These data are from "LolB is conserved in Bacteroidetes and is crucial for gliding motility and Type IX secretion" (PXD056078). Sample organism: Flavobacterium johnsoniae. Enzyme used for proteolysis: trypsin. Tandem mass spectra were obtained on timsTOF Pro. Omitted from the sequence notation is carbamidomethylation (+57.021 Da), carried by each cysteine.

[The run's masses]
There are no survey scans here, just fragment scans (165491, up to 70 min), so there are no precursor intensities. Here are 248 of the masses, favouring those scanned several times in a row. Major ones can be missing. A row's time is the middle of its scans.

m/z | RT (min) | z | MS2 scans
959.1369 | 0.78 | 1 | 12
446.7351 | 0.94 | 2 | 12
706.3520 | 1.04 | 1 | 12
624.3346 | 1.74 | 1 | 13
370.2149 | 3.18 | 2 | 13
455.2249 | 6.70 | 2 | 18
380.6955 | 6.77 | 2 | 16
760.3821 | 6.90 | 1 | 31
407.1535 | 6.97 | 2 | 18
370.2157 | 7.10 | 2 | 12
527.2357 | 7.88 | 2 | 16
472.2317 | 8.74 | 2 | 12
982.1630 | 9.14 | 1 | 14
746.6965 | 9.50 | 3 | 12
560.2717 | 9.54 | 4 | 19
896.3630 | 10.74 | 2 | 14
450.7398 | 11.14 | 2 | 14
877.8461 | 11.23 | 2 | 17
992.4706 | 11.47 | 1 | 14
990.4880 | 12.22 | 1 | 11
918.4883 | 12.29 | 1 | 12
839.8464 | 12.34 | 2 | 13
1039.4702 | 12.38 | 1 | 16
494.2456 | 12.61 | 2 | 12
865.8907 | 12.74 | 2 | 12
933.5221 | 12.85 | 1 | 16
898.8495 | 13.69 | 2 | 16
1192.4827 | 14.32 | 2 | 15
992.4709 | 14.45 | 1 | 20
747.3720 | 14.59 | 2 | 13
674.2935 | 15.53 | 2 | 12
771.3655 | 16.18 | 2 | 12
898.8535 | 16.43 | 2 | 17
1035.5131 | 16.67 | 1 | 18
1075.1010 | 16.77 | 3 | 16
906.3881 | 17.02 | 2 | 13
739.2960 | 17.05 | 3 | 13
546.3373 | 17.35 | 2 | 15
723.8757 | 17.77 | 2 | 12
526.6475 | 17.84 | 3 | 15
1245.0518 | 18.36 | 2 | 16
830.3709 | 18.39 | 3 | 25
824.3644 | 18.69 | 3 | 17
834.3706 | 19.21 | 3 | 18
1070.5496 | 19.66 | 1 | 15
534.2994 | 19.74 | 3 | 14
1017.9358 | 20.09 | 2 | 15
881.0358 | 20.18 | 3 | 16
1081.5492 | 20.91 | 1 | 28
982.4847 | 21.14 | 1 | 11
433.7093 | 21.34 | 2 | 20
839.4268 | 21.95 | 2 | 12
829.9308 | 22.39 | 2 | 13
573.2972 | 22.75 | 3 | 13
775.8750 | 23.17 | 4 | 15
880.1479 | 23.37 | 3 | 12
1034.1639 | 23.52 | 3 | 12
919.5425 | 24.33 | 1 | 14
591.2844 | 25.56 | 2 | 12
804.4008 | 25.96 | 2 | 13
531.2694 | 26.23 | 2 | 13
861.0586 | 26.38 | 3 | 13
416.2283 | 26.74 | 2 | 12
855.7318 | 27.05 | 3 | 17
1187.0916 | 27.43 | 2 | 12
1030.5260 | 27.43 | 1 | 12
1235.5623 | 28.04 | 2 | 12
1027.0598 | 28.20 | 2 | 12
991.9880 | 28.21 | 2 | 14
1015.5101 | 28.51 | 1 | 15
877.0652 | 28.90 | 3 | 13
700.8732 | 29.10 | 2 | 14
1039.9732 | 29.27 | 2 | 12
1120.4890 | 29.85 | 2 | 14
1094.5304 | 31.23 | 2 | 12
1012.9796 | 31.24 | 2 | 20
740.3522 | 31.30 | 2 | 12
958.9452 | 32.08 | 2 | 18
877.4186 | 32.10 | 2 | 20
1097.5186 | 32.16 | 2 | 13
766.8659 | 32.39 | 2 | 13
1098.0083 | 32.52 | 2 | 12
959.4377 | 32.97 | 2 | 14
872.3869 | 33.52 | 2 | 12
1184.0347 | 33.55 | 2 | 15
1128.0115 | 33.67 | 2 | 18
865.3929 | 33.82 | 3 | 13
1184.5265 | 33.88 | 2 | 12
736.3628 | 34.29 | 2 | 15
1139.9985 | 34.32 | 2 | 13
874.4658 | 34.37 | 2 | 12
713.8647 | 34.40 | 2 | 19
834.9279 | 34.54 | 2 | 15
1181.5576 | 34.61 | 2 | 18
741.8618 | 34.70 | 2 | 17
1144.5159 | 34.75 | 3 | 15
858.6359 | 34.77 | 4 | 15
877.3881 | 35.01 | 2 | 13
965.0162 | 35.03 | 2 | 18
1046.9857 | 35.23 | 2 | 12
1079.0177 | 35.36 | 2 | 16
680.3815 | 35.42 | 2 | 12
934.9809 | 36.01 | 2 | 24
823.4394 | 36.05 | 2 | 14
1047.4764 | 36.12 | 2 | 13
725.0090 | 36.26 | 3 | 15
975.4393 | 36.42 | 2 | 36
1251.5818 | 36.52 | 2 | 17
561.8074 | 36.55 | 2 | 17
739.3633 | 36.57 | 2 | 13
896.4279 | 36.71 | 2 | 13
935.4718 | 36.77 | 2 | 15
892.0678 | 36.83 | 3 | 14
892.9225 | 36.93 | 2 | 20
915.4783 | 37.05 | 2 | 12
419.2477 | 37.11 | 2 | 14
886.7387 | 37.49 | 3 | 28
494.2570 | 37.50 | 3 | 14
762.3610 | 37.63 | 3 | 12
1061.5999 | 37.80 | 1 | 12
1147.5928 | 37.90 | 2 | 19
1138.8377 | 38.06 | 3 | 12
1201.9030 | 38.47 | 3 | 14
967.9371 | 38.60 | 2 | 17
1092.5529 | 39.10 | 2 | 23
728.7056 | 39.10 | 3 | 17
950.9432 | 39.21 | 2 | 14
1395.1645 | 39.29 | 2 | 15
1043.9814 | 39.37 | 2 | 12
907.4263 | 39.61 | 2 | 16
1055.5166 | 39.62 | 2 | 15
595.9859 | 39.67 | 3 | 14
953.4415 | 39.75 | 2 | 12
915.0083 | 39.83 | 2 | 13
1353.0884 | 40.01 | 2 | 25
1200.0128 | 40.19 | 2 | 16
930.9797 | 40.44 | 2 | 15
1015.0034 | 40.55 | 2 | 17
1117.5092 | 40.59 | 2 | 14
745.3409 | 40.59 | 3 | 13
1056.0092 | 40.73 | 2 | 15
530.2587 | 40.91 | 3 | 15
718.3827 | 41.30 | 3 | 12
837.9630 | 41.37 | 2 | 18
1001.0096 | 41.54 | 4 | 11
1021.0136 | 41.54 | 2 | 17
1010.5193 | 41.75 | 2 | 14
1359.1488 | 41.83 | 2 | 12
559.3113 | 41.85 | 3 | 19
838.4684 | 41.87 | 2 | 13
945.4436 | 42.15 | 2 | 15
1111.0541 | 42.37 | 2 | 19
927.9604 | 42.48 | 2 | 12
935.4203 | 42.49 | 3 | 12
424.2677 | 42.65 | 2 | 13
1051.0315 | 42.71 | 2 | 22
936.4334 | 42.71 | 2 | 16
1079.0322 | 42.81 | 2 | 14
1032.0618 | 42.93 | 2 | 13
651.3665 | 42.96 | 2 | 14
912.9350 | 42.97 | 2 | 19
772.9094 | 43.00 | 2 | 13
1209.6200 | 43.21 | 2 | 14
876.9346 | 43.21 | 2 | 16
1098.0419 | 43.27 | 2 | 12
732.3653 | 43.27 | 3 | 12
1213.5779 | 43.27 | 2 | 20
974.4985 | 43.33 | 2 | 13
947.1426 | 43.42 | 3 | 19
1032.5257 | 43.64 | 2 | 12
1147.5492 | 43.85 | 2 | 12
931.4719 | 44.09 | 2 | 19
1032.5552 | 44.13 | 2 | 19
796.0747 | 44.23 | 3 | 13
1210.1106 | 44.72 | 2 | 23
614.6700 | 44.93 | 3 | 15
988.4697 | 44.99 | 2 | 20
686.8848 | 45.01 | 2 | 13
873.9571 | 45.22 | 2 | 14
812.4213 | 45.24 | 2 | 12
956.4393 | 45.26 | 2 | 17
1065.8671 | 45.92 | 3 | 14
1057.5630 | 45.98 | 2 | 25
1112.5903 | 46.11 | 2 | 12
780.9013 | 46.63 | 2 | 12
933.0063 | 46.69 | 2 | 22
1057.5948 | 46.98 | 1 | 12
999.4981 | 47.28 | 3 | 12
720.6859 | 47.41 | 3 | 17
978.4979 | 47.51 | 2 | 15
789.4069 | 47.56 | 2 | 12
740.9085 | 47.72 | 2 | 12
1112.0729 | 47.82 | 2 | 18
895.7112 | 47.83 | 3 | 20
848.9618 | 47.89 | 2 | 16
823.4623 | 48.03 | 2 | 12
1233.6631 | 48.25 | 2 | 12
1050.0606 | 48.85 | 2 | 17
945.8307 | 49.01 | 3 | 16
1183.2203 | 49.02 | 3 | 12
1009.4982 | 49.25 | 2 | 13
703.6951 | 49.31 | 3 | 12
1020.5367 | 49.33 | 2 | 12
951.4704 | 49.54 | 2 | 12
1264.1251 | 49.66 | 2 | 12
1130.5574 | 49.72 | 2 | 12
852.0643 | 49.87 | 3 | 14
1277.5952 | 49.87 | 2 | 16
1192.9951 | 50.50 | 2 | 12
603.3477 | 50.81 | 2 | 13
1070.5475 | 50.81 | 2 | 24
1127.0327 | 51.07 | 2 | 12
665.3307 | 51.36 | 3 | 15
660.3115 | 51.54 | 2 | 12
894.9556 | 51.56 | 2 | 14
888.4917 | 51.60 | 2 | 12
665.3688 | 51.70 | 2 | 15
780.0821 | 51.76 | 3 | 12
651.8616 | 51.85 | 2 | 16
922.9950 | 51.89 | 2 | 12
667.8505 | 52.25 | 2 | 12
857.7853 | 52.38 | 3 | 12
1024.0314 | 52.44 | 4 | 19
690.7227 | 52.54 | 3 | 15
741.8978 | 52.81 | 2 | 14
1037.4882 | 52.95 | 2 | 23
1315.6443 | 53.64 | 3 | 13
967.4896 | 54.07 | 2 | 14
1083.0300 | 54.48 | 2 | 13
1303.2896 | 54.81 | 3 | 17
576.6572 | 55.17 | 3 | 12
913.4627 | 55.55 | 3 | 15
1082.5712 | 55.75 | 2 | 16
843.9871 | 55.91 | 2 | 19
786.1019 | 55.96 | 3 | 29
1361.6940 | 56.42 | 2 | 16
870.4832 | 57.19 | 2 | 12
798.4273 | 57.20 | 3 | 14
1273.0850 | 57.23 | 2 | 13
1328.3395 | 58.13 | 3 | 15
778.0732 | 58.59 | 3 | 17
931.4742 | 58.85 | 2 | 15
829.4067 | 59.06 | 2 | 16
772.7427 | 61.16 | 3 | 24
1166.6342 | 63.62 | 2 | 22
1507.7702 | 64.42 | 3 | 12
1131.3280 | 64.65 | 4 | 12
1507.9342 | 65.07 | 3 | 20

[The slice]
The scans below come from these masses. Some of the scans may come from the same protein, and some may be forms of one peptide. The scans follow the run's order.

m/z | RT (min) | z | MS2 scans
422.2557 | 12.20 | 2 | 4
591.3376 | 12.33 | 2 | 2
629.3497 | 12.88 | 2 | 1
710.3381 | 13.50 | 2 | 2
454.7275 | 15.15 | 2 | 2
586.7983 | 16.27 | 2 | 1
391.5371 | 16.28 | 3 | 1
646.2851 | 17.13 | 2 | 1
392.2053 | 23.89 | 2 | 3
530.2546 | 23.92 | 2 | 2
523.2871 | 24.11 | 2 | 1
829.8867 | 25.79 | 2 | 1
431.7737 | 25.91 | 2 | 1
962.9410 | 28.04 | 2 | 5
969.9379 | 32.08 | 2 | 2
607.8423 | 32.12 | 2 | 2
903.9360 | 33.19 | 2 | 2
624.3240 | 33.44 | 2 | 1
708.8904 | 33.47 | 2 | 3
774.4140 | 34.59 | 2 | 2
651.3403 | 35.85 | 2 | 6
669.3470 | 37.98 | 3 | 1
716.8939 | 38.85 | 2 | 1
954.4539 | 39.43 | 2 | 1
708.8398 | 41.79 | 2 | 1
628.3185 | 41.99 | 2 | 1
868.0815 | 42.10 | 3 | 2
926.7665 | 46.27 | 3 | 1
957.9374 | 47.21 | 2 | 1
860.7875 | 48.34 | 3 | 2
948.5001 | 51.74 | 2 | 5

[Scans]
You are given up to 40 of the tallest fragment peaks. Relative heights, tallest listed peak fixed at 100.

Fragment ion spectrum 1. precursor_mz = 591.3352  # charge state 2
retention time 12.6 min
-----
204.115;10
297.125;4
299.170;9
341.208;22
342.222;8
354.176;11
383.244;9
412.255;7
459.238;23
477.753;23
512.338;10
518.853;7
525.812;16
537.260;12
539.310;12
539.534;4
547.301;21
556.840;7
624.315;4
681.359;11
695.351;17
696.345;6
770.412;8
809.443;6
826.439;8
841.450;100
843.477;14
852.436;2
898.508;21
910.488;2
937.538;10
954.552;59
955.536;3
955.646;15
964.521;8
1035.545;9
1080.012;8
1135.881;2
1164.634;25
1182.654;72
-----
First choice: NLIASGDKVHK
How sure: high
Close rivals: none found
From: Aspartate kinase (Fjoh_2575, A5FGQ9)
Labelled peaks:
-----
204.115;10 unknown
297.125;4 unknown
299.170;9 unknown
341.208;22 unknown
342.222;8 unknown
354.176;11 unknown
383.244;9 y3
412.255;7 b4
459.238;23 unknown
477.753;23 unknown
512.338;10 unknown
518.853;7 unknown
525.812;16 unknown
537.260;12 unknown
539.310;12 unknown
539.534;4 unknown
547.301;21 unknown
556.840;7 unknown
624.315;4 unknown
681.359;11 unknown
695.351;17 unknown
696.345;6 unknown
770.412;8 y7
809.443;6 unknown
826.439;8 unknown
841.450;100 y8
843.477;14 unknown
852.436;2 unknown
898.508;21 b9
910.488;2 unknown
937.538;10 unknown
954.552;59 y9
955.536;3 unknown
955.646;15 unknown
964.521;8 unknown
1035.545;9 b10
1080.012;8 unknown
1135.881;2 unknown
1164.634;25 unknown
1182.654;72 unknown
-----

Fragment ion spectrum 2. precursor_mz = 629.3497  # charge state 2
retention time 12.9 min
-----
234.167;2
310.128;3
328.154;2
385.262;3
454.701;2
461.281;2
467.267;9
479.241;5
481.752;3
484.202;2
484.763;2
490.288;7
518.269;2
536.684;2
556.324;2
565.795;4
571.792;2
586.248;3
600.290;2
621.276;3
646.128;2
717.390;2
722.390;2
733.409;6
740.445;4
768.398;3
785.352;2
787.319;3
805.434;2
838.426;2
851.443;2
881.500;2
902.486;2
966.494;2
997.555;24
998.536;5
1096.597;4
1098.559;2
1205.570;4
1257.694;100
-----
First choice: FIEQIHSQKK
How sure: fairly high
Close rivals: none found
From: Aspartate kinase (Fjoh_2575, A5FGQ9)
Labelled peaks:
-----
234.167;2 unknown
310.128;3 unknown
328.154;2 unknown
385.262;3 unknown
454.701;2 unknown
461.281;2 unknown
467.267;9 unknown
479.241;5 unknown
481.752;3 unknown
484.202;2 unknown
484.763;2 unknown
490.288;7 unknown
518.269;2 b4
536.684;2 unknown
556.324;2 unknown
565.795;4 unknown
571.792;2 unknown
586.248;3 unknown
600.290;2 unknown
621.276;3 unknown
646.128;2 unknown
717.390;2 unknown
722.390;2 unknown
733.409;6 unknown
740.445;4 y6
768.398;3 b6
785.352;2 unknown
787.319;3 unknown
805.434;2 unknown
838.426;2 b7-NH3
851.443;2 unknown
881.500;2 unknown
902.486;2 unknown
966.494;2 unknown
997.555;24 y8
998.536;5 unknown
1096.597;4 unknown
1098.559;2 unknown
1205.570;4 unknown
1257.694;100 precursor
-----

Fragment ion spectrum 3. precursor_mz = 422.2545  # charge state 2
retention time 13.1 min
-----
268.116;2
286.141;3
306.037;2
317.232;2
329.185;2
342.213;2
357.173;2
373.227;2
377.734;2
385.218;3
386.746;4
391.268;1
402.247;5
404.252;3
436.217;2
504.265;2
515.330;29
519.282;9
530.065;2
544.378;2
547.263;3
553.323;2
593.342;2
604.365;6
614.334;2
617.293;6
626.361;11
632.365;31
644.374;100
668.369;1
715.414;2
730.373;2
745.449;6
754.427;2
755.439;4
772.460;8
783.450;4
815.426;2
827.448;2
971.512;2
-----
First choice: AKELNLR
How sure: high
Close rivals: none found
From: Aspartate kinase (Fjoh_2575, A5FGQ9)
Labelled peaks:
-----
268.116;2 unknown
286.141;3 unknown
306.037;2 unknown
317.232;2 unknown
329.185;2 b3
342.213;2 unknown
357.173;2 unknown
373.227;2 unknown
377.734;2 y6-H2O++
385.218;3 y3-NH3
386.746;4 unknown
391.268;1 unknown
402.247;5 y3
404.252;3 unknown
436.217;2 unknown
504.265;2 unknown
515.330;29 y4
519.282;9 unknown
530.065;2 unknown
544.378;2 unknown
547.263;3 unknown
553.323;2 unknown
593.342;2 unknown
604.365;6 unknown
614.334;2 unknown
617.293;6 unknown
626.361;11 y5-H2O
632.365;31 unknown
644.374;100 y5
668.369;1 unknown
715.414;2 unknown
730.373;2 unknown
745.449;6 unknown
754.427;2 unknown
755.439;4 y6-NH3
772.460;8 y6
783.450;4 unknown
815.426;2 unknown
827.448;2 unknown
971.512;2 unknown
-----

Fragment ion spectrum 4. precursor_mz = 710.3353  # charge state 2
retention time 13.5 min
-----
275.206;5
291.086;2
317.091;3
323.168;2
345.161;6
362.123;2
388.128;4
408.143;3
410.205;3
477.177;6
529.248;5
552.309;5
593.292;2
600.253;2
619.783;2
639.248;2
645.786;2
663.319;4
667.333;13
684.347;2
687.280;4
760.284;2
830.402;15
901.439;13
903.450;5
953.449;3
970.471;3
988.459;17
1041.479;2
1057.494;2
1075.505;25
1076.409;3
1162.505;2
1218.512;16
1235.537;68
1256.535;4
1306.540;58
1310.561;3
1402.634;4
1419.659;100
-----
First choice: IACSSAYDNYKK
How sure: high
Close rivals: none found
From: Aspartate kinase (Fjoh_2575, A5FGQ9)
Labelled peaks:
-----
275.206;5 y2
291.086;2 unknown
317.091;3 unknown
323.168;2 unknown
345.161;6 b3
362.123;2 unknown
388.128;4 unknown
408.143;3 unknown
410.205;3 unknown
477.177;6 unknown
529.248;5 y9-H2O++
552.309;5 y4
593.292;2 unknown
600.253;2 unknown
619.783;2 unknown
639.248;2 unknown
645.786;2 unknown
663.319;4 unknown
667.333;13 y5
684.347;2 unknown
687.280;4 unknown
760.284;2 unknown
830.402;15 y6
901.439;13 y7
903.450;5 unknown
953.449;3 unknown
970.471;3 y8-H2O
988.459;17 y8
1041.479;2 unknown
1057.494;2 y9-H2O
1075.505;25 y9
1076.409;3 unknown
1162.505;2 unknown
1218.512;16 y10-NH3
1235.537;68 y10
1256.535;4 b11-NH3
1306.540;58 unknown
1310.561;3 unknown
1402.634;4 unknown
1419.659;100 precursor
-----

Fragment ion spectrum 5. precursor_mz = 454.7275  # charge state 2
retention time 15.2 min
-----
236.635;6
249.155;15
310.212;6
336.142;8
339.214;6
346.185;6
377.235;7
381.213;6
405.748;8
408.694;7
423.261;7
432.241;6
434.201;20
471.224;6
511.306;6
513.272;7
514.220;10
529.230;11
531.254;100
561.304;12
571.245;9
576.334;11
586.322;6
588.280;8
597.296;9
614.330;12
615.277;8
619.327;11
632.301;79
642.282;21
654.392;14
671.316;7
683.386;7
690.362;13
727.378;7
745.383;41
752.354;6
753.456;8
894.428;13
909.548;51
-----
First choice: YLTPSDGR
How sure: high
Close rivals: none found
From: Glutamate dehydrogenase (SAMN05444388_109105, A0A1M5S2S7)
Labelled peaks:
-----
236.635;6 unknown
249.155;15 a2
310.212;6 unknown
336.142;8 unknown
339.214;6 unknown
346.185;6 unknown
377.235;7 unknown
381.213;6 unknown
405.748;8 unknown
408.694;7 unknown
423.261;7 unknown
432.241;6 unknown
434.201;20 y4
471.224;6 unknown
511.306;6 unknown
513.272;7 unknown
514.220;10 y5-NH3
529.230;11 unknown
531.254;100 y5
561.304;12 unknown
571.245;9 unknown
576.334;11 unknown
586.322;6 unknown
588.280;8 unknown
597.296;9 unknown
614.330;12 unknown
615.277;8 y6-NH3
619.327;11 unknown
632.301;79 y6
642.282;21 unknown
654.392;14 unknown
671.316;7 unknown
683.386;7 unknown
690.362;13 unknown
727.378;7 y7-H2O
745.383;41 y7
752.354;6 unknown
753.456;8 unknown
894.428;13 unknown
909.548;51 unknown
-----

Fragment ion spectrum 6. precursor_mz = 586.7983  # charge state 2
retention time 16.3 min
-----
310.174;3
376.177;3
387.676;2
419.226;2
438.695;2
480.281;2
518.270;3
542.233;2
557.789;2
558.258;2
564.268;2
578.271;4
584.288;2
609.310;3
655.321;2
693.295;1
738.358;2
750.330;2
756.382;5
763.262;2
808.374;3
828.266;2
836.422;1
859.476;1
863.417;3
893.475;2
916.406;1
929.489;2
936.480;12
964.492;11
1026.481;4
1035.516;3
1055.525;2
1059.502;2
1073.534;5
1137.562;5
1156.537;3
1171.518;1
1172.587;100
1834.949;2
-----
First choice: HAAHFEGIYK
How sure: high
Close rivals: none found
From: Aspartate kinase (Fjoh_2575, A5FGQ9)
Labelled peaks:
-----
310.174;3 y2
376.177;3 unknown
387.676;2 unknown
419.226;2 unknown
438.695;2 unknown
480.281;2 y4
518.270;3 y9++
542.233;2 unknown
557.789;2 unknown
558.258;2 unknown
564.268;2 b5
578.271;4 unknown
584.288;2 unknown
609.310;3 unknown
655.321;2 unknown
693.295;1 unknown
738.358;2 unknown
750.330;2 b7
756.382;5 y6
763.262;2 unknown
808.374;3 unknown
828.266;2 unknown
836.422;1 unknown
859.476;1 unknown
863.417;3 b8
893.475;2 unknown
916.406;1 unknown
929.489;2 unknown
936.480;12 unknown
964.492;11 y8
1026.481;4 b9
1035.516;3 y9
1055.525;2 unknown
1059.502;2 unknown
1073.534;5 unknown
1137.562;5 unknown
1156.537;3 unknown
1171.518;1 unknown
1172.587;100 precursor
1834.949;2 unknown
-----

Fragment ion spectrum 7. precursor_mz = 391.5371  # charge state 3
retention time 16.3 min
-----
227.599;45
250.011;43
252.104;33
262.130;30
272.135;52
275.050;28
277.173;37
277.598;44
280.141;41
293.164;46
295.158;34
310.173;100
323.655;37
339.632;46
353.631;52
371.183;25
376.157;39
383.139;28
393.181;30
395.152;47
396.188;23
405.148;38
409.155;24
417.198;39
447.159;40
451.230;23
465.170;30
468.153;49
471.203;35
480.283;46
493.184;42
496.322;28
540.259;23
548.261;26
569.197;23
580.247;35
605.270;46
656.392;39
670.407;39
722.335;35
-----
First choice: HAAHFEGIYK
How sure: fairly high
Close rivals: none found
From: Aspartate kinase (Fjoh_2575, A5FGQ9)
Labelled peaks:
-----
227.599;45 unknown
250.011;43 unknown
252.104;33 unknown
262.130;30 b3-H2O
272.135;52 unknown
275.050;28 unknown
277.173;37 unknown
277.598;44 unknown
280.141;41 b3
293.164;46 unknown
295.158;34 unknown
310.173;100 y2
323.655;37 unknown
339.632;46 unknown
353.631;52 unknown
371.183;25 unknown
376.157;39 unknown
383.139;28 unknown
393.181;30 unknown
395.152;47 unknown
396.188;23 unknown
405.148;38 unknown
409.155;24 unknown
417.198;39 b4
447.159;40 unknown
451.230;23 unknown
465.170;30 unknown
468.153;49 unknown
471.203;35 unknown
480.283;46 y4
493.184;42 unknown
496.322;28 unknown
540.259;23 unknown
548.261;26 unknown
569.197;23 unknown
580.247;35 unknown
605.270;46 unknown
656.392;39 unknown
670.407;39 unknown
722.335;35 unknown
-----

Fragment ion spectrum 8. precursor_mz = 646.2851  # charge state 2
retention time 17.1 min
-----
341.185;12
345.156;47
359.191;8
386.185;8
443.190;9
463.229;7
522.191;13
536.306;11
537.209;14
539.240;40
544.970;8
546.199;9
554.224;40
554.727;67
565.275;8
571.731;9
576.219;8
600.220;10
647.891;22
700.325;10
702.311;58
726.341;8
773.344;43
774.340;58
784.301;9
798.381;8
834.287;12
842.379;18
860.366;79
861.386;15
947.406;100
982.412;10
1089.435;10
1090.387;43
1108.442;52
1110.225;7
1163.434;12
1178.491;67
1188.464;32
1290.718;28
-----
Relative to scan 4, this peptide measures about 128.10 Da lighter. Recurring here: that scan's b3. Shifted by that mass: that scan's y5 to 539.24 (y4 here), y6 to 702.31 (y5 here), y7 to 773.34 (y6 here), y8 to 860.37 (y7 here), y9 to 947.41 (y8 here).
First choice: IACSSAYDNYK
How sure: high
Close rivals: none found
From: Aspartate kinase (Fjoh_2575, A5FGQ9)
Labelled peaks:
-----
341.185;12 unknown
345.156;47 b3
359.191;8 unknown
386.185;8 unknown
443.190;9 unknown
463.229;7 unknown
522.191;13 unknown
536.306;11 unknown
537.209;14 unknown
539.240;40 y4
544.970;8 unknown
546.199;9 unknown
554.224;40 y9++
554.727;67 unknown
565.275;8 unknown
571.731;9 unknown
576.219;8 unknown
600.220;10 unknown
647.891;22 unknown
700.325;10 unknown
702.311;58 y5
726.341;8 unknown
773.344;43 y6
774.340;58 unknown
784.301;9 unknown
798.381;8 unknown
834.287;12 unknown
842.379;18 y7-H2O
860.366;79 y7
861.386;15 unknown
947.406;100 y8
982.412;10 b9
1089.435;10 y9-H2O
1090.387;43 unknown
1108.442;52 unknown
1110.225;7 unknown
1163.434;12 unknown
1178.491;67 y10
1188.464;32 unknown
1290.718;28 unknown
-----

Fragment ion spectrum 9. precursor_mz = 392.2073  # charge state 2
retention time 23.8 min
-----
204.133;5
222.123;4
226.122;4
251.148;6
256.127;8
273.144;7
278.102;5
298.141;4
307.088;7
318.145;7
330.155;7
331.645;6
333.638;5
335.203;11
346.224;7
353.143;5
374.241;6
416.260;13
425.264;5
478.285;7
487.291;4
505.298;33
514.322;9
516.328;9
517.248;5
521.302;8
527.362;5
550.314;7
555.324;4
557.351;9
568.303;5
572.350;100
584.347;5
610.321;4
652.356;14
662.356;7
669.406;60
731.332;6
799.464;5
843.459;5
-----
First choice: MFSTLGK
How sure: fairly high
Close rivals: none found
From: Aspartate kinase (Fjoh_2575, A5FGQ9)
Labelled peaks:
-----
204.133;5 y2
222.123;4 unknown
226.122;4 unknown
251.148;6 unknown
256.127;8 unknown
273.144;7 unknown
278.102;5 unknown
298.141;4 unknown
307.088;7 unknown
318.145;7 unknown
330.155;7 unknown
331.645;6 unknown
333.638;5 unknown
335.203;11 unknown
346.224;7 unknown
353.143;5 unknown
374.241;6 unknown
416.260;13 unknown
425.264;5 unknown
478.285;7 unknown
487.291;4 y5-H2O
505.298;33 y5
514.322;9 unknown
516.328;9 unknown
517.248;5 unknown
521.302;8 unknown
527.362;5 unknown
550.314;7 unknown
555.324;4 unknown
557.351;9 unknown
568.303;5 unknown
572.350;100 unknown
584.347;5 unknown
610.321;4 unknown
652.356;14 y6
662.356;7 unknown
669.406;60 unknown
731.332;6 unknown
799.464;5 unknown
843.459;5 unknown
-----

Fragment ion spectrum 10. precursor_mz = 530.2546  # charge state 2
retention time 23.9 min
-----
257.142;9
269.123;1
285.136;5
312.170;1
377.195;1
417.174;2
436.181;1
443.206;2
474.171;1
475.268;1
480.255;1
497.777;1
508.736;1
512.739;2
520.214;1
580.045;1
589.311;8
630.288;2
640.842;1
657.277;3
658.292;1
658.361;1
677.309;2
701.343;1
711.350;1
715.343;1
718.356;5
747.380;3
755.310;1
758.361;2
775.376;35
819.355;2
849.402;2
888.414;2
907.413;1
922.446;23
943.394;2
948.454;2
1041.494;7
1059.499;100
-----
First choice: HFGEWVER
How sure: high
Close rivals: none found
From: Glutamate dehydrogenase (SAMN05444388_109105, A0A1M5S2S7)
Labelled peaks:
-----
257.142;9 a2
269.123;1 unknown
285.136;5 b2
312.170;1 unknown
377.195;1 unknown
417.174;2 unknown
436.181;1 unknown
443.206;2 unknown
474.171;1 unknown
475.268;1 unknown
480.255;1 unknown
497.777;1 unknown
508.736;1 unknown
512.739;2 unknown
520.214;1 unknown
580.045;1 unknown
589.311;8 y4
630.288;2 unknown
640.842;1 unknown
657.277;3 b5
658.292;1 unknown
658.361;1 unknown
677.309;2 unknown
701.343;1 unknown
711.350;1 unknown
715.343;1 unknown
718.356;5 y5
747.380;3 unknown
755.310;1 unknown
758.361;2 unknown
775.376;35 y6
819.355;2 unknown
849.402;2 unknown
888.414;2 unknown
907.413;1 unknown
922.446;23 y7
943.394;2 unknown
948.454;2 unknown
1041.494;7 unknown
1059.499;100 precursor
-----

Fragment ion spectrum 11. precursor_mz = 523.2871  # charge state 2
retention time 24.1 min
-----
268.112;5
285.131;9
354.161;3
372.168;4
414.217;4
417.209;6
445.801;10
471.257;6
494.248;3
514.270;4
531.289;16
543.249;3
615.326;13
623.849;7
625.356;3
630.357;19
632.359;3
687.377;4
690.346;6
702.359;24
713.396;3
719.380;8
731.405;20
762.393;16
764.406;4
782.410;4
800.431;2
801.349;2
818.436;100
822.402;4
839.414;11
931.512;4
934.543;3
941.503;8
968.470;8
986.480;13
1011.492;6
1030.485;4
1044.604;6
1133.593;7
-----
First choice: NISTVINER
How sure: high
Close rivals: none found
From: Aspartate kinase (Fjoh_2575, A5FGQ9)
Labelled peaks:
-----
268.112;5 unknown
285.131;9 unknown
354.161;3 unknown
372.168;4 unknown
414.217;4 unknown
417.209;6 unknown
445.801;10 unknown
471.257;6 unknown
494.248;3 unknown
514.270;4 unknown
531.289;16 y4
543.249;3 unknown
615.326;13 unknown
623.849;7 unknown
625.356;3 unknown
630.357;19 y5
632.359;3 unknown
687.377;4 unknown
690.346;6 unknown
702.359;24 unknown
713.396;3 y6-H2O
719.380;8 unknown
731.405;20 y6
762.393;16 unknown
764.406;4 unknown
782.410;4 unknown
800.431;2 y7-H2O
801.349;2 unknown
818.436;100 y7
822.402;4 unknown
839.414;11 unknown
931.512;4 y8
934.543;3 unknown
941.503;8 unknown
968.470;8 unknown
986.480;13 unknown
1011.492;6 unknown
1030.485;4 unknown
1044.604;6 unknown
1133.593;7 unknown
-----

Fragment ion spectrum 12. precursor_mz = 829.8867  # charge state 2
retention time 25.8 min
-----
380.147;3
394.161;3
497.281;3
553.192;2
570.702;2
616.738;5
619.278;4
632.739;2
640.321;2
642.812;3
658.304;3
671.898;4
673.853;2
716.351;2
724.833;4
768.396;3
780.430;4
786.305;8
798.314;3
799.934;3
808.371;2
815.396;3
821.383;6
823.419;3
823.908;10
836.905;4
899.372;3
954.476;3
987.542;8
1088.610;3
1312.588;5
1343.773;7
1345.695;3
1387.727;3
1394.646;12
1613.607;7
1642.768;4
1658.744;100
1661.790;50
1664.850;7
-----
First choice: TYDYENINIDKDR
How sure: fairly high
Close rivals: none found
From: Lipoprotein (SAMN05444388_101724, A0A1M5H6L9)
Labelled peaks:
-----
380.147;3 b3
394.161;3 unknown
497.281;3 unknown
553.192;2 unknown
570.702;2 unknown
616.738;5 unknown
619.278;4 unknown
632.739;2 unknown
640.321;2 y10++
642.812;3 unknown
658.304;3 unknown
671.898;4 unknown
673.853;2 unknown
716.351;2 unknown
724.833;4 unknown
768.396;3 unknown
780.430;4 unknown
786.305;8 b6
798.314;3 unknown
799.934;3 unknown
808.371;2 unknown
815.396;3 unknown
821.383;6 precursor-NH3++
823.419;3 unknown
823.908;10 unknown
836.905;4 unknown
899.372;3 b7
954.476;3 unknown
987.542;8 unknown
1088.610;3 unknown
1312.588;5 unknown
1343.773;7 unknown
1345.695;3 unknown
1387.727;3 unknown
1394.646;12 y11
1613.607;7 unknown
1642.768;4 unknown
1658.744;100 unknown
1661.790;50 unknown
1664.850;7 unknown
-----

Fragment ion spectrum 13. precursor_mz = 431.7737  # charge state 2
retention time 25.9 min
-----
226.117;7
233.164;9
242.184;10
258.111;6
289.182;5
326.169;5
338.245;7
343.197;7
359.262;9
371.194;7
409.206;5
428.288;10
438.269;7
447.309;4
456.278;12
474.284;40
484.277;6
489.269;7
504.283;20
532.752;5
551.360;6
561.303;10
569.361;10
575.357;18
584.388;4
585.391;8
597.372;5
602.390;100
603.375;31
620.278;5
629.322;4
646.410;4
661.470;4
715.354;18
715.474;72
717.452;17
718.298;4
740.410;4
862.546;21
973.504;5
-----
First choice: FLKDVLK
How sure: fairly high
Close rivals: none found
From: Aspartate kinase (Fjoh_2575, A5FGQ9)
Labelled peaks:
-----
226.117;7 unknown
233.164;9 a2
242.184;10 unknown
258.111;6 unknown
289.182;5 unknown
326.169;5 unknown
338.245;7 unknown
343.197;7 internal-KDV
359.262;9 y3
371.194;7 unknown
409.206;5 unknown
428.288;10 unknown
438.269;7 unknown
447.309;4 unknown
456.278;12 y4-H2O
474.284;40 unknown
484.277;6 unknown
489.269;7 unknown
504.283;20 b4
532.752;5 unknown
551.360;6 unknown
561.303;10 unknown
569.361;10 unknown
575.357;18 unknown
584.388;4 unknown
585.391;8 unknown
597.372;5 unknown
602.390;100 y5
603.375;31 unknown
620.278;5 unknown
629.322;4 unknown
646.410;4 unknown
661.470;4 unknown
715.354;18 unknown
715.474;72 y6
717.452;17 unknown
718.298;4 unknown
740.410;4 unknown
862.546;21 precursor
973.504;5 unknown
-----

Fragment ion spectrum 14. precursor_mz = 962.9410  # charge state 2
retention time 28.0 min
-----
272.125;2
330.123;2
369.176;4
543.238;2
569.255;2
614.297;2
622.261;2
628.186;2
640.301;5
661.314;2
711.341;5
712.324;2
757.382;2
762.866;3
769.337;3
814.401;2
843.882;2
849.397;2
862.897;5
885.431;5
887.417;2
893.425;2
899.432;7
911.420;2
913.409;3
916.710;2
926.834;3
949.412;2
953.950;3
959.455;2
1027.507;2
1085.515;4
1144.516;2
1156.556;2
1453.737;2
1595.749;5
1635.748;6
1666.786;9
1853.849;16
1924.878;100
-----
First choice: no peptide assigned

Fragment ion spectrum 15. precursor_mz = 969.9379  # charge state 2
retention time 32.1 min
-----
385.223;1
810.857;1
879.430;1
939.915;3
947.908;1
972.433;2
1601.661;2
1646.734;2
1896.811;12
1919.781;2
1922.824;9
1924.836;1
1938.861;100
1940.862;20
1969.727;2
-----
First choice: none found

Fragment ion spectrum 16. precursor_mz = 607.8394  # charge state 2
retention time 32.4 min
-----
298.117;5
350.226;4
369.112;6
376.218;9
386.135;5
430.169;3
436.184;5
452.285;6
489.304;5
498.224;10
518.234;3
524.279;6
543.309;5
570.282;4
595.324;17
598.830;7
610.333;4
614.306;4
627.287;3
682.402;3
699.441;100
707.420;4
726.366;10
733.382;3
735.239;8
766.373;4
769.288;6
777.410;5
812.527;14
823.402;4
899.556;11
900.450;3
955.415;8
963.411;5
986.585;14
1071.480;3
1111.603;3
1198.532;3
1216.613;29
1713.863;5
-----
First choice: NNSSIPILQTK
How sure: high
Close rivals: none found
From: Acyltransferase 3 (Fjoh_4804, A5FAG1)
Labelled peaks:
-----
298.117;5 b3-H2O
350.226;4 y6++
369.112;6 unknown
376.218;9 y3
386.135;5 b4-NH3
430.169;3 unknown
436.184;5 unknown
452.285;6 internal-PILQ
489.304;5 y4
498.224;10 b5-H2O
518.234;3 unknown
524.279;6 unknown
543.309;5 unknown
570.282;4 unknown
595.324;17 unknown
598.830;7 precursor-H2O++
610.333;4 unknown
614.306;4 unknown
627.287;3 unknown
682.402;3 y6-NH3
699.441;100 y6
707.420;4 unknown
726.366;10 b7
733.382;3 unknown
735.239;8 unknown
766.373;4 unknown
769.288;6 unknown
777.410;5 unknown
812.527;14 y7
823.402;4 unknown
899.556;11 y8
900.450;3 unknown
955.415;8 unknown
963.411;5 unknown
986.585;14 y9
1071.480;3 unknown
1111.603;3 unknown
1198.532;3 unknown
1216.613;29 unknown
1713.863;5 unknown
-----

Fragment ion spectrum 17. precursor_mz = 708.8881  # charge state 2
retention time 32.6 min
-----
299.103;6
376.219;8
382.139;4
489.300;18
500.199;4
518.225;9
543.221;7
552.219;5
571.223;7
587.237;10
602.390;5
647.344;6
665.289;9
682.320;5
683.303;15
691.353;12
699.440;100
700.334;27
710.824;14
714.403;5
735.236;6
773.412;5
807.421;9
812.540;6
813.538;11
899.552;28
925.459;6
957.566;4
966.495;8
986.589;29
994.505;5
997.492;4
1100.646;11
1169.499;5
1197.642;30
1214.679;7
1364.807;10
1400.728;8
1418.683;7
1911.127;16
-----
Against scan 16, this peptide measures about 202.10 Da heavier. The peaks in common include that scan's y3, y4, y6, y7, y8 and y9.
First choice: TTNNSSIPILQTK
How sure: high
Close rivals: none found
From: Acyltransferase 3 (Fjoh_4804, A5FAG1)
Labelled peaks:
-----
299.103;6 unknown
376.219;8 y3
382.139;4 unknown
489.300;18 y4
500.199;4 unknown
518.225;9 b5
543.221;7 unknown
552.219;5 unknown
571.223;7 unknown
587.237;10 b6-H2O
602.390;5 y5
647.344;6 unknown
665.289;9 unknown
682.320;5 unknown
683.303;15 unknown
691.353;12 unknown
699.440;100 y6
700.334;27 b7-H2O
710.824;14 unknown
714.403;5 unknown
735.236;6 unknown
773.412;5 unknown
807.421;9 unknown
812.540;6 y7
813.538;11 unknown
899.552;28 y8
925.459;6 unknown
957.566;4 unknown
966.495;8 unknown
986.589;29 y9
994.505;5 unknown
997.492;4 unknown
1100.646;11 y10
1169.499;5 unknown
1197.642;30 y11-NH3
1214.679;7 y11
1364.807;10 unknown
1400.728;8 unknown
1418.683;7 unknown
1911.127;16 unknown
-----

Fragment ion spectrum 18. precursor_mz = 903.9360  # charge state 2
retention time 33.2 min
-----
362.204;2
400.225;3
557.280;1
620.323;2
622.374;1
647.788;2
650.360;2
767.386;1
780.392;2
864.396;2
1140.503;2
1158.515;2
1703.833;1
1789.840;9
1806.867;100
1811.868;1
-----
First choice: ALNTLHENFFEENTK
How sure: fairly high
Close rivals: none found
From: Aspartate kinase (Fjoh_2575, A5FGQ9)
Labelled peaks:
-----
362.204;2 y3
400.225;3 b4
557.280;1 unknown
620.323;2 unknown
622.374;1 unknown
647.788;2 y10++
650.360;2 b6
767.386;1 unknown
780.392;2 unknown
864.396;2 unknown
1140.503;2 y9-NH3
1158.515;2 unknown
1703.833;1 unknown
1789.840;9 unknown
1806.867;100 precursor
1811.868;1 unknown
-----

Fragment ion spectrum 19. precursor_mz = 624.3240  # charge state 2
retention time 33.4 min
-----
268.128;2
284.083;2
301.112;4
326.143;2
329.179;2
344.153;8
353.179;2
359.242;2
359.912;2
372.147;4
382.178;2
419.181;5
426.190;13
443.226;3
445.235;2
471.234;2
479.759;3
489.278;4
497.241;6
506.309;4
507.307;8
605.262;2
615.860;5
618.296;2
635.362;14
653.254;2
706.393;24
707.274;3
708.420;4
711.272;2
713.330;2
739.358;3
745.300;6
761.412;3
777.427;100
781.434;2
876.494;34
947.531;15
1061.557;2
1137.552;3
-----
First choice: GENAVAAEFIAR
How sure: high
Close rivals: none found
From: Aspartate kinase (Fjoh_2575, A5FGQ9)
Labelled peaks:
-----
268.128;2 unknown
284.083;2 b3-NH3
301.112;4 b3
326.143;2 unknown
329.179;2 unknown
344.153;8 unknown
353.179;2 unknown
359.242;2 y3
359.912;2 unknown
372.147;4 b4
382.178;2 unknown
419.181;5 unknown
426.190;13 unknown
443.226;3 unknown
445.235;2 unknown
471.234;2 unknown
479.759;3 unknown
489.278;4 y4-NH3
497.241;6 unknown
506.309;4 y4
507.307;8 unknown
605.262;2 unknown
615.860;5 unknown
618.296;2 unknown
635.362;14 y5
653.254;2 unknown
706.393;24 y6
707.274;3 unknown
708.420;4 unknown
711.272;2 unknown
713.330;2 unknown
739.358;3 unknown
745.300;6 unknown
761.412;3 unknown
777.427;100 y7
781.434;2 unknown
876.494;34 y8
947.531;15 y9
1061.557;2 y10
1137.552;3 unknown
-----

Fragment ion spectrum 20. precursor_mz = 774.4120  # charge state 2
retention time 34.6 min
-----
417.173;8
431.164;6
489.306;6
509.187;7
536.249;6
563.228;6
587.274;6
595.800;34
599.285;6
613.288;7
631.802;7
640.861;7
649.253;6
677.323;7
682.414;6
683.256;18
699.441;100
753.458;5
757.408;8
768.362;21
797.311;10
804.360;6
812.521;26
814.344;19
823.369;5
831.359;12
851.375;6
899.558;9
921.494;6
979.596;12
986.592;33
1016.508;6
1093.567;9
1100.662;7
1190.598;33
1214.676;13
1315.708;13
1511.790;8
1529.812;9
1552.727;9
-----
Against scan 17, this peptide measures about 131.05 Da heavier. Recurring here: that scan's y4, y6, y7, y8, y9 and y11.
First choice: MTTNNSSIPILQTK
How sure: high
Close rivals: none found
From: Acyltransferase 3 (Fjoh_4804, A5FAG1)
Labelled peaks:
-----
417.173;8 internal-TNNS
431.164;6 b4-NH3
489.306;6 y4
509.187;7 unknown
536.249;6 unknown
563.228;6 unknown
587.274;6 unknown
595.800;34 unknown
599.285;6 unknown
613.288;7 unknown
631.802;7 unknown
640.861;7 unknown
649.253;6 b6
677.323;7 unknown
682.414;6 y6-NH3
683.256;18 unknown
699.441;100 y6
753.458;5 unknown
757.408;8 unknown
768.362;21 unknown
797.311;10 unknown
804.360;6 unknown
812.521;26 y7
814.344;19 unknown
823.369;5 unknown
831.359;12 b8-H2O
851.375;6 unknown
899.558;9 y8
921.494;6 unknown
979.596;12 unknown
986.592;33 y9
1016.508;6 unknown
1093.567;9 unknown
1100.662;7 unknown
1190.598;33 unknown
1214.676;13 y11
1315.708;13 y12
1511.790;8 unknown
1529.812;9 unknown
1552.727;9 unknown
-----

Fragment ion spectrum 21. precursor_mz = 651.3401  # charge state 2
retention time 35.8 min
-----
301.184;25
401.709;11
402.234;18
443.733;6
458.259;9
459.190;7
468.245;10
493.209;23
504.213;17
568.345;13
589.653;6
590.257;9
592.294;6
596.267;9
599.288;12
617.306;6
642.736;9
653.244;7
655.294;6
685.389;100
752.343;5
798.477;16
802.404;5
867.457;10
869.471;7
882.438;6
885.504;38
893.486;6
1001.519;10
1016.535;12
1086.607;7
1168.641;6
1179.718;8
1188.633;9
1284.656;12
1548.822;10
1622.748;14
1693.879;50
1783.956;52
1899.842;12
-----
First choice: LGDMSLPSVTPGK
How sure: high
Close rivals: none found
From: Glutamate dehydrogenase (SAMN05444388_109105, A0A1M5S2S7)
Labelled peaks:
-----
301.184;25 y3
401.709;11 unknown
402.234;18 y4
443.733;6 unknown
458.259;9 unknown
459.190;7 unknown
468.245;10 unknown
493.209;23 unknown
504.213;17 b5
568.345;13 unknown
589.653;6 unknown
590.257;9 unknown
592.294;6 unknown
596.267;9 unknown
599.288;12 b6-H2O
617.306;6 b6
642.736;9 unknown
653.244;7 unknown
655.294;6 unknown
685.389;100 y7
752.343;5 unknown
798.477;16 y8
802.404;5 unknown
867.457;10 unknown
869.471;7 unknown
882.438;6 b9-H2O
885.504;38 y9
893.486;6 unknown
1001.519;10 unknown
1016.535;12 y10
1086.607;7 unknown
1168.641;6 unknown
1179.718;8 unknown
1188.633;9 unknown
1284.656;12 unknown
1548.822;10 unknown
1622.748;14 unknown
1693.879;50 unknown
1783.956;52 unknown
1899.842;12 unknown
-----

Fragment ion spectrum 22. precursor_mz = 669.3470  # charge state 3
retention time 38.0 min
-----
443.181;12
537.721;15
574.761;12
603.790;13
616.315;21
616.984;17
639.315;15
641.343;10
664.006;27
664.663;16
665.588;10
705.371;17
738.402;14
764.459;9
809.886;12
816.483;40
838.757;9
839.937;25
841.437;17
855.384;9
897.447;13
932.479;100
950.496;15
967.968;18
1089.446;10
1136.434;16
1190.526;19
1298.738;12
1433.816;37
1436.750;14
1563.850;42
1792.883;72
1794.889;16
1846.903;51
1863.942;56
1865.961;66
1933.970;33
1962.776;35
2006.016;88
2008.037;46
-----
First choice: AAANDESFREVVAEIEKK
How sure: fairly high
Close rivals: none found
From: Aspartate kinase (Fjoh_2575, A5FGQ9)
Labelled peaks:
-----
443.181;12 b5
537.721;15 b10-NH3++
574.761;12 unknown
603.790;13 unknown
616.315;21 unknown
616.984;17 unknown
639.315;15 unknown
641.343;10 unknown
664.006;27 unknown
664.663;16 unknown
665.588;10 unknown
705.371;17 unknown
738.402;14 unknown
764.459;9 unknown
809.886;12 unknown
816.483;40 y7
838.757;9 unknown
839.937;25 y14++
841.437;17 unknown
855.384;9 unknown
897.447;13 unknown
932.479;100 y16++
950.496;15 unknown
967.968;18 unknown
1089.446;10 unknown
1136.434;16 unknown
1190.526;19 b11
1298.738;12 unknown
1433.816;37 unknown
1436.750;14 unknown
1563.850;42 y13
1792.883;72 y15
1794.889;16 unknown
1846.903;51 y16-NH3
1863.942;56 y16
1865.961;66 unknown
1933.970;33 unknown
1962.776;35 unknown
2006.016;88 precursor
2008.037;46 unknown
-----

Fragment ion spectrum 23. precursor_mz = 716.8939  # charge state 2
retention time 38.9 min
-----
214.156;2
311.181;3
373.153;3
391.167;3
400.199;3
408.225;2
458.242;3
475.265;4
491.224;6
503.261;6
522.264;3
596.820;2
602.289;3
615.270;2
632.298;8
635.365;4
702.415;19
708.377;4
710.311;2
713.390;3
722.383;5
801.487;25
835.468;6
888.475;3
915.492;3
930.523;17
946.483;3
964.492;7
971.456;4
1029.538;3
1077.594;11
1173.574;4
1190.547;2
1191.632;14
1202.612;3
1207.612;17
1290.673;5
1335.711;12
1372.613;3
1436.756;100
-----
First choice: AAVNFEVSNQLIK
How sure: high
Close rivals: none found
From: Aspartate kinase (Fjoh_2575, A5FGQ9)
Labelled peaks:
-----
214.156;2 a3
311.181;3 unknown
373.153;3 unknown
391.167;3 unknown
400.199;3 unknown
408.225;2 unknown
458.242;3 unknown
475.265;4 a5
491.224;6 unknown
503.261;6 b5
522.264;3 unknown
596.820;2 unknown
602.289;3 unknown
615.270;2 b6-NH3
632.298;8 b6
635.365;4 unknown
702.415;19 y6
708.377;4 precursor-NH3++
710.311;2 unknown
713.390;3 unknown
722.383;5 unknown
801.487;25 y7
835.468;6 unknown
888.475;3 unknown
915.492;3 unknown
930.523;17 y8
946.483;3 unknown
964.492;7 unknown
971.456;4 unknown
1029.538;3 unknown
1077.594;11 y9
1173.574;4 b11
1190.547;2 unknown
1191.632;14 y10
1202.612;3 unknown
1207.612;17 unknown
1290.673;5 unknown
1335.711;12 unknown
1372.613;3 unknown
1436.756;100 unknown
-----

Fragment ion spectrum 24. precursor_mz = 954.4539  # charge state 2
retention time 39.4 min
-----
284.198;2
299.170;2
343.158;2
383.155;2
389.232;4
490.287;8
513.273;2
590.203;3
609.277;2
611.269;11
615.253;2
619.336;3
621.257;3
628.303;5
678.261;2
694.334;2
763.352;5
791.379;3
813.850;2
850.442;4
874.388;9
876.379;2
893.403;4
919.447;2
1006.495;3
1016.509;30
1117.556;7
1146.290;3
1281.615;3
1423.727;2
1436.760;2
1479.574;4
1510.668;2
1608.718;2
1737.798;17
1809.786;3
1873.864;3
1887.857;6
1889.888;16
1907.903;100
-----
First choice: VALNDDYTPNWETIEK
How sure: high
Close rivals: none found
From: Methionine aminotransferase (BKM63_01385, A0A1J7BZ36)
Labelled peaks:
-----
284.198;2 b3
299.170;2 internal-ALN
343.158;2 unknown
383.155;2 unknown
389.232;4 y3
490.287;8 y4
513.273;2 b5
590.203;3 unknown
609.277;2 unknown
611.269;11 b6-NH3
615.253;2 unknown
619.336;3 y5
621.257;3 unknown
628.303;5 b6
678.261;2 unknown
694.334;2 unknown
763.352;5 unknown
791.379;3 unknown
813.850;2 unknown
850.442;4 unknown
874.388;9 b8-H2O
876.379;2 unknown
893.403;4 unknown
919.447;2 y7
1006.495;3 unknown
1016.509;30 y8
1117.556;7 y9
1146.290;3 unknown
1281.615;3 unknown
1423.727;2 unknown
1436.760;2 unknown
1479.574;4 unknown
1510.668;2 y12
1608.718;2 unknown
1737.798;17 y14
1809.786;3 unknown
1873.864;3 unknown
1887.857;6 unknown
1889.888;16 unknown
1907.903;100 precursor
-----

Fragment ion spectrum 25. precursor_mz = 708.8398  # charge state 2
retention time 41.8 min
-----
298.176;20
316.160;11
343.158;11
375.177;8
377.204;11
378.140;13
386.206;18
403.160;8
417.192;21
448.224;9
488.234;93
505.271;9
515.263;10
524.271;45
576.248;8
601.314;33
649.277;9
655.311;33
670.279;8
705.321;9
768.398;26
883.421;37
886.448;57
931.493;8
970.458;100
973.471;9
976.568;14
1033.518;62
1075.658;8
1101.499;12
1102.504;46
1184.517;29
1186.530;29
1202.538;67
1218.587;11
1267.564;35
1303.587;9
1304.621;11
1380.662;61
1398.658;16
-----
First choice: LTTMSDLMFETK
How sure: high
Close rivals: none found
From: Glutamate dehydrogenase (SAMN05444388_109105, A0A1M5S2S7)
Labelled peaks:
-----
298.176;20 b3-H2O
316.160;11 unknown
343.158;11 unknown
375.177;8 unknown
377.204;11 y3
378.140;13 unknown
386.206;18 unknown
403.160;8 unknown
417.192;21 unknown
448.224;9 unknown
488.234;93 unknown
505.271;9 unknown
515.263;10 unknown
524.271;45 y4
576.248;8 unknown
601.314;33 unknown
649.277;9 b6
655.311;33 y5
670.279;8 unknown
705.321;9 unknown
768.398;26 y6
883.421;37 y7
886.448;57 unknown
931.493;8 unknown
970.458;100 y8
973.471;9 unknown
976.568;14 unknown
1033.518;62 unknown
1075.658;8 unknown
1101.499;12 y9
1102.504;46 unknown
1184.517;29 y10-H2O
1186.530;29 unknown
1202.538;67 y10
1218.587;11 unknown
1267.564;35 unknown
1303.587;9 y11
1304.621;11 unknown
1380.662;61 unknown
1398.658;16 unknown
-----

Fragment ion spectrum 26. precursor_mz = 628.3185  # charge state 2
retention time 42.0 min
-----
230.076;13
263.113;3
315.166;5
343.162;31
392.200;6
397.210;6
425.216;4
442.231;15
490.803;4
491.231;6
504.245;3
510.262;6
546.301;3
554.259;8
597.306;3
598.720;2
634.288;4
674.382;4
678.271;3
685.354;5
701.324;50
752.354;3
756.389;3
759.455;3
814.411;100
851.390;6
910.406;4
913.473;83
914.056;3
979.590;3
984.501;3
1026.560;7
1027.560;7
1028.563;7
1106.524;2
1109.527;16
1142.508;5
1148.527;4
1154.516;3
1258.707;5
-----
First choice: DNIVLFYTDR
How sure: high
Close rivals: none found
From: Aspartate kinase (Fjoh_2575, A5FGQ9)
Labelled peaks:
-----
230.076;13 b2
263.113;3 unknown
315.166;5 a3
343.162;31 b3
392.200;6 unknown
397.210;6 unknown
425.216;4 unknown
442.231;15 b4
490.803;4 unknown
491.231;6 unknown
504.245;3 unknown
510.262;6 unknown
546.301;3 unknown
554.259;8 y4
597.306;3 unknown
598.720;2 unknown
634.288;4 unknown
674.382;4 unknown
678.271;3 unknown
685.354;5 b6-NH3
701.324;50 y5
752.354;3 unknown
756.389;3 unknown
759.455;3 unknown
814.411;100 y6
851.390;6 unknown
910.406;4 unknown
913.473;83 y7
914.056;3 unknown
979.590;3 unknown
984.501;3 unknown
1026.560;7 y8
1027.560;7 y8 isotope
1028.563;7 y8 2nd isotope
1106.524;2 unknown
1109.527;16 unknown
1142.508;5 unknown
1148.527;4 unknown
1154.516;3 unknown
1258.707;5 unknown
-----

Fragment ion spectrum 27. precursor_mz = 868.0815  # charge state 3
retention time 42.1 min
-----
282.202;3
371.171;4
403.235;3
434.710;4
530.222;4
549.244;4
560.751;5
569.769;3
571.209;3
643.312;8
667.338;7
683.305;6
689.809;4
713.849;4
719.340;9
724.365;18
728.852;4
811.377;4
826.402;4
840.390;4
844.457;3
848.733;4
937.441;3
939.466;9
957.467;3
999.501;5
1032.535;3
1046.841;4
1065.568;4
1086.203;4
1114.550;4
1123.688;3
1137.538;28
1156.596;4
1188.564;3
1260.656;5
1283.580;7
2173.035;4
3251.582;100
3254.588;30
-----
First choice: unknown

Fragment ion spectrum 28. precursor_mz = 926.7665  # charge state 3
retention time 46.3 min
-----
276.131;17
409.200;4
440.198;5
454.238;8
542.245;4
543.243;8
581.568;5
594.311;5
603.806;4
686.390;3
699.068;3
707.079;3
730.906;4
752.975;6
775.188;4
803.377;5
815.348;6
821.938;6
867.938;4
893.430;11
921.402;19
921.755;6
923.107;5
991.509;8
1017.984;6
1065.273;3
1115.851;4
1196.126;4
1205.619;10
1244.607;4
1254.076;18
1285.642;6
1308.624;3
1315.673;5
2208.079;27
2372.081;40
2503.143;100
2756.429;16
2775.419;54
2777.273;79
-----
First choice: FQMYSSDWIDGLNPNKDIYTENK
How sure: low
Close rivals: none found
From: Glutamate dehydrogenase (SAMN05444388_109105, A0A1M5S2S7), if the peptide is right
Labelled peaks:
-----
276.131;17 b2
409.200;4 unknown
440.198;5 unknown
454.238;8 internal-NPNK
542.245;4 unknown
543.243;8 unknown
581.568;5 unknown
594.311;5 unknown
603.806;4 unknown
686.390;3 unknown
699.068;3 unknown
707.079;3 unknown
730.906;4 unknown
752.975;6 unknown
775.188;4 unknown
803.377;5 unknown
815.348;6 unknown
821.938;6 unknown
867.938;4 unknown
893.430;11 unknown
921.402;19 unknown
921.755;6 unknown
923.107;5 unknown
991.509;8 unknown
1017.984;6 y17++
1065.273;3 unknown
1115.851;4 unknown
1196.126;4 unknown
1205.619;10 unknown
1244.607;4 unknown
1254.076;18 unknown
1285.642;6 unknown
1308.624;3 unknown
1315.673;5 unknown
2208.079;27 unknown
2372.081;40 y20
2503.143;100 y21
2756.429;16 unknown
2775.419;54 unknown
2777.273;79 unknown
-----

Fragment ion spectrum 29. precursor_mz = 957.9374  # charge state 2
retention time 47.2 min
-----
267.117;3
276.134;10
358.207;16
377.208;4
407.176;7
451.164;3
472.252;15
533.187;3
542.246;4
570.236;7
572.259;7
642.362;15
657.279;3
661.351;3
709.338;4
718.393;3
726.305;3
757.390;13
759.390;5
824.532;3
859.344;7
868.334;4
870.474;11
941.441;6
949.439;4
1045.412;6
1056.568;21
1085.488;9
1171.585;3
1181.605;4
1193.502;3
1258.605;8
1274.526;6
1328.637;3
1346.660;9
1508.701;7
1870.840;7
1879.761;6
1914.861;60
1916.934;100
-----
First choice: FQMYSSDWIDGLNPNK
How sure: high
Close rivals: none found
From: Glutamate dehydrogenase (SAMN05444388_109105, A0A1M5S2S7)
Labelled peaks:
-----
267.117;3 unknown
276.134;10 b2
358.207;16 y3
377.208;4 unknown
407.176;7 b3
451.164;3 unknown
472.252;15 y4
533.187;3 unknown
542.246;4 a4
570.236;7 b4
572.259;7 unknown
642.362;15 y6
657.279;3 b5
661.351;3 unknown
709.338;4 unknown
718.393;3 unknown
726.305;3 b6-H2O
757.390;13 y7
759.390;5 unknown
824.532;3 unknown
859.344;7 b7
868.334;4 unknown
870.474;11 y8
941.441;6 unknown
949.439;4 precursor-NH3++
1045.412;6 b8
1056.568;21 y9
1085.488;9 unknown
1171.585;3 y10
1181.605;4 unknown
1193.502;3 unknown
1258.605;8 y11
1274.526;6 unknown
1328.637;3 y12-NH3
1346.660;9 unknown
1508.701;7 y13
1870.840;7 unknown
1879.761;6 unknown
1914.861;60 unknown
1916.934;100 unknown
-----

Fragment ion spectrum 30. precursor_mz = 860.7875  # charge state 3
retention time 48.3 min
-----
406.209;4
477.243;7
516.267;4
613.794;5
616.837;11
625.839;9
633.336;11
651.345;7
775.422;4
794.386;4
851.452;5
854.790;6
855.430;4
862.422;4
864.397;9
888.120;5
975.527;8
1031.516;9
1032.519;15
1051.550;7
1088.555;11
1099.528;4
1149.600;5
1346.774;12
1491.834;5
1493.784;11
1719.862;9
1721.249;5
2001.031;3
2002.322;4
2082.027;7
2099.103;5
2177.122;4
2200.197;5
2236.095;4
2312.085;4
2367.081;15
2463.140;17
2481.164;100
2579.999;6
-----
First choice: GISHIDNISLVTLEGPGMIGVAGSSR
How sure: low
Close rivals: none found
From: Aspartate kinase (Fjoh_2575, A5FGQ9), if the peptide is right
Labelled peaks:
-----
406.209;4 y4
477.243;7 y5
516.267;4 y11++
613.794;5 unknown
616.837;11 b12-H2O++
625.839;9 b12++
633.336;11 y7
651.345;7 unknown
775.422;4 b15++
794.386;4 unknown
851.452;5 unknown
854.790;6 precursor-H2O+++
855.430;4 unknown
862.422;4 unknown
864.397;9 unknown
888.120;5 unknown
975.527;8 unknown
1031.516;9 y11
1032.519;15 unknown
1051.550;7 unknown
1088.555;11 y12
1099.528;4 unknown
1149.600;5 unknown
1346.774;12 unknown
1491.834;5 unknown
1493.784;11 unknown
1719.862;9 unknown
1721.249;5 unknown
2001.031;3 unknown
2002.322;4 unknown
2082.027;7 unknown
2099.103;5 unknown
2177.122;4 unknown
2200.197;5 unknown
2236.095;4 unknown
2312.085;4 unknown
2367.081;15 unknown
2463.140;17 unknown
2481.164;100 unknown
2579.999;6 unknown
-----

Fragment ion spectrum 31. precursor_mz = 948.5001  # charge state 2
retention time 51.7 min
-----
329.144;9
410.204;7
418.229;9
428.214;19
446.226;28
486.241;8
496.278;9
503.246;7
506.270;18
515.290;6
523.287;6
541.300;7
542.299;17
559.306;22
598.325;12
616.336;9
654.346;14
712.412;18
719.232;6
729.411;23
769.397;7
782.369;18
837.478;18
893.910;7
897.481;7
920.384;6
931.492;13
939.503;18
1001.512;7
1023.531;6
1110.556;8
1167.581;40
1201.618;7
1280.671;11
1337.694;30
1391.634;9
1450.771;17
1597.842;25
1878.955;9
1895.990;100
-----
First choice: GTSTVIGLGSQLEFSPFR
How sure: high
Close rivals: none found
From: Glutamate dehydrogenase (SAMN05444388_109105, A0A1M5S2S7)
Labelled peaks:
-----
329.144;9 b4-H2O
410.204;7 unknown
418.229;9 a5
428.214;19 b5-H2O
446.226;28 b5
486.241;8 unknown
496.278;9 unknown
503.246;7 unknown
506.270;18 y4
515.290;6 unknown
523.287;6 unknown
541.300;7 b6-H2O
542.299;17 unknown
559.306;22 b6
598.325;12 b7-H2O
616.336;9 b7
654.346;14 unknown
712.412;18 unknown
719.232;6 unknown
729.411;23 b8
769.397;7 unknown
782.369;18 y6
837.478;18 unknown
893.910;7 unknown
897.481;7 unknown
920.384;6 unknown
931.492;13 unknown
939.503;18 precursor-H2O++
1001.512;7 b11
1023.531;6 y8
1110.556;8 y9
1167.581;40 y10
1201.618;7 unknown
1280.671;11 y11
1337.694;30 y12
1391.634;9 unknown
1450.771;17 y13
1597.842;25 unknown
1878.955;9 unknown
1895.990;100 precursor
-----

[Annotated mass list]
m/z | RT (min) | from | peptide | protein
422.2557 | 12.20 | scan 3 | AKELNLR | Aspartate kinase (A5FGQ9)
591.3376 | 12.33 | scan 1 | NLIASGDKVHK | Aspartate kinase (A5FGQ9)
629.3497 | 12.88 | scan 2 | FIEQIHSQKK | Aspartate kinase (A5FGQ9)
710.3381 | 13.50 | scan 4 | IACSSAYDNYKK | Aspartate kinase (A5FGQ9)
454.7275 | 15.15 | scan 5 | YLTPSDGR | Glutamate dehydrogenase (A0A1M5S2S7)
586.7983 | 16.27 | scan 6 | HAAHFEGIYK | Aspartate kinase (A5FGQ9)
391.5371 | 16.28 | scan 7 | HAAHFEGIYK | Aspartate kinase (A5FGQ9)
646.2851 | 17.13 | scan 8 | IACSSAYDNYK | Aspartate kinase (A5FGQ9)
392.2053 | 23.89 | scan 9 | MFSTLGK | Aspartate kinase (A5FGQ9)
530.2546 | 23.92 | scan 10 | HFGEWVER | Glutamate dehydrogenase (A0A1M5S2S7)
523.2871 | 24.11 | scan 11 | NISTVINER | Aspartate kinase (A5FGQ9)
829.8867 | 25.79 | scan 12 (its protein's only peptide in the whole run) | TYDYENINIDKDR | Lipoprotein (A0A1M5H6L9) (rests on one peptide)
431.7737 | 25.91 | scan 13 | FLKDVLK | Aspartate kinase (A5FGQ9)
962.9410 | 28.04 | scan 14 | unknown | -
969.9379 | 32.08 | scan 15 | unknown | -
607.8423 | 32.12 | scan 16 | NNSSIPILQTK | Acyltransferase 3 (A5FAG1)
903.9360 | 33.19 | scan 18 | ALNTLHENFFEENTK | Aspartate kinase (A5FGQ9)
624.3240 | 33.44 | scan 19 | GENAVAAEFIAR | Aspartate kinase (A5FGQ9)
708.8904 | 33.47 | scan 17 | TTNNSSIPILQTK | Acyltransferase 3 (A5FAG1)
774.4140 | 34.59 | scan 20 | MTTNNSSIPILQTK | Acyltransferase 3 (A5FAG1)
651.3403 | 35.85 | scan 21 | LGDMSLPSVTPGK | Glutamate dehydrogenase (A0A1M5S2S7)
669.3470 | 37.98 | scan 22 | AAANDESFREVVAEIEKK | Aspartate kinase (A5FGQ9)
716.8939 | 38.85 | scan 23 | AAVNFEVSNQLIK | Aspartate kinase (A5FGQ9)
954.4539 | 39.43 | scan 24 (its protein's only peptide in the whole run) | VALNDDYTPNWETIEK | Methionine aminotransferase (A0A1J7BZ36) (rests on one peptide)
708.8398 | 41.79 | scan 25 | LTTMSDLMFETK | Glutamate dehydrogenase (A0A1M5S2S7)
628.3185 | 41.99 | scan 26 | DNIVLFYTDR | Aspartate kinase (A5FGQ9)
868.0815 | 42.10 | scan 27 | unknown | -
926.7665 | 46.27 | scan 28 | FQMYSSDWIDGLNPNKDIYTENK (uncertain) | Glutamate dehydrogenase (A0A1M5S2S7), if the peptide is right
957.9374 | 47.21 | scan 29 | FQMYSSDWIDGLNPNK | Glutamate dehydrogenase (A0A1M5S2S7)
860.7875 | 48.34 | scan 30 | GISHIDNISLVTLEGPGMIGVAGSSR (uncertain) | Aspartate kinase (A5FGQ9), if the peptide is right
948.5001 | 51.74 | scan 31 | GTSTVIGLGSQLEFSPFR | Glutamate dehydrogenase (A0A1M5S2S7)

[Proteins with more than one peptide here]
- Scans 1, 2, 3, 4, 6, 7, 8, 9, 11, 13, 18, 19, 22, 23 and 26: 14 peptides of Aspartate kinase (Fjoh_2575, A5FGQ9). These scans cover residues 54-71, 161-173, 415-421, 437-445, 450-464, 480-496, 529-547, 580-591, 621-631, 725-734 and 774-783 of its 815 residues. Scan 30 may belong here too.
- Scans 5, 10, 21, 25, 29 and 31: 6 peptides of Glutamate dehydrogenase (SAMN05444388_109105, A0A1M5S2S7). These scans cover residues 96-103, 118-135, 168-188 and 212-239 of its 264 residues. Scan 28 may belong here too.
- Scans 16, 17 and 20: 3 peptides of Acyltransferase 3 (Fjoh_4804, A5FAG1). These scans cover residues 1-14 of its 370 residues.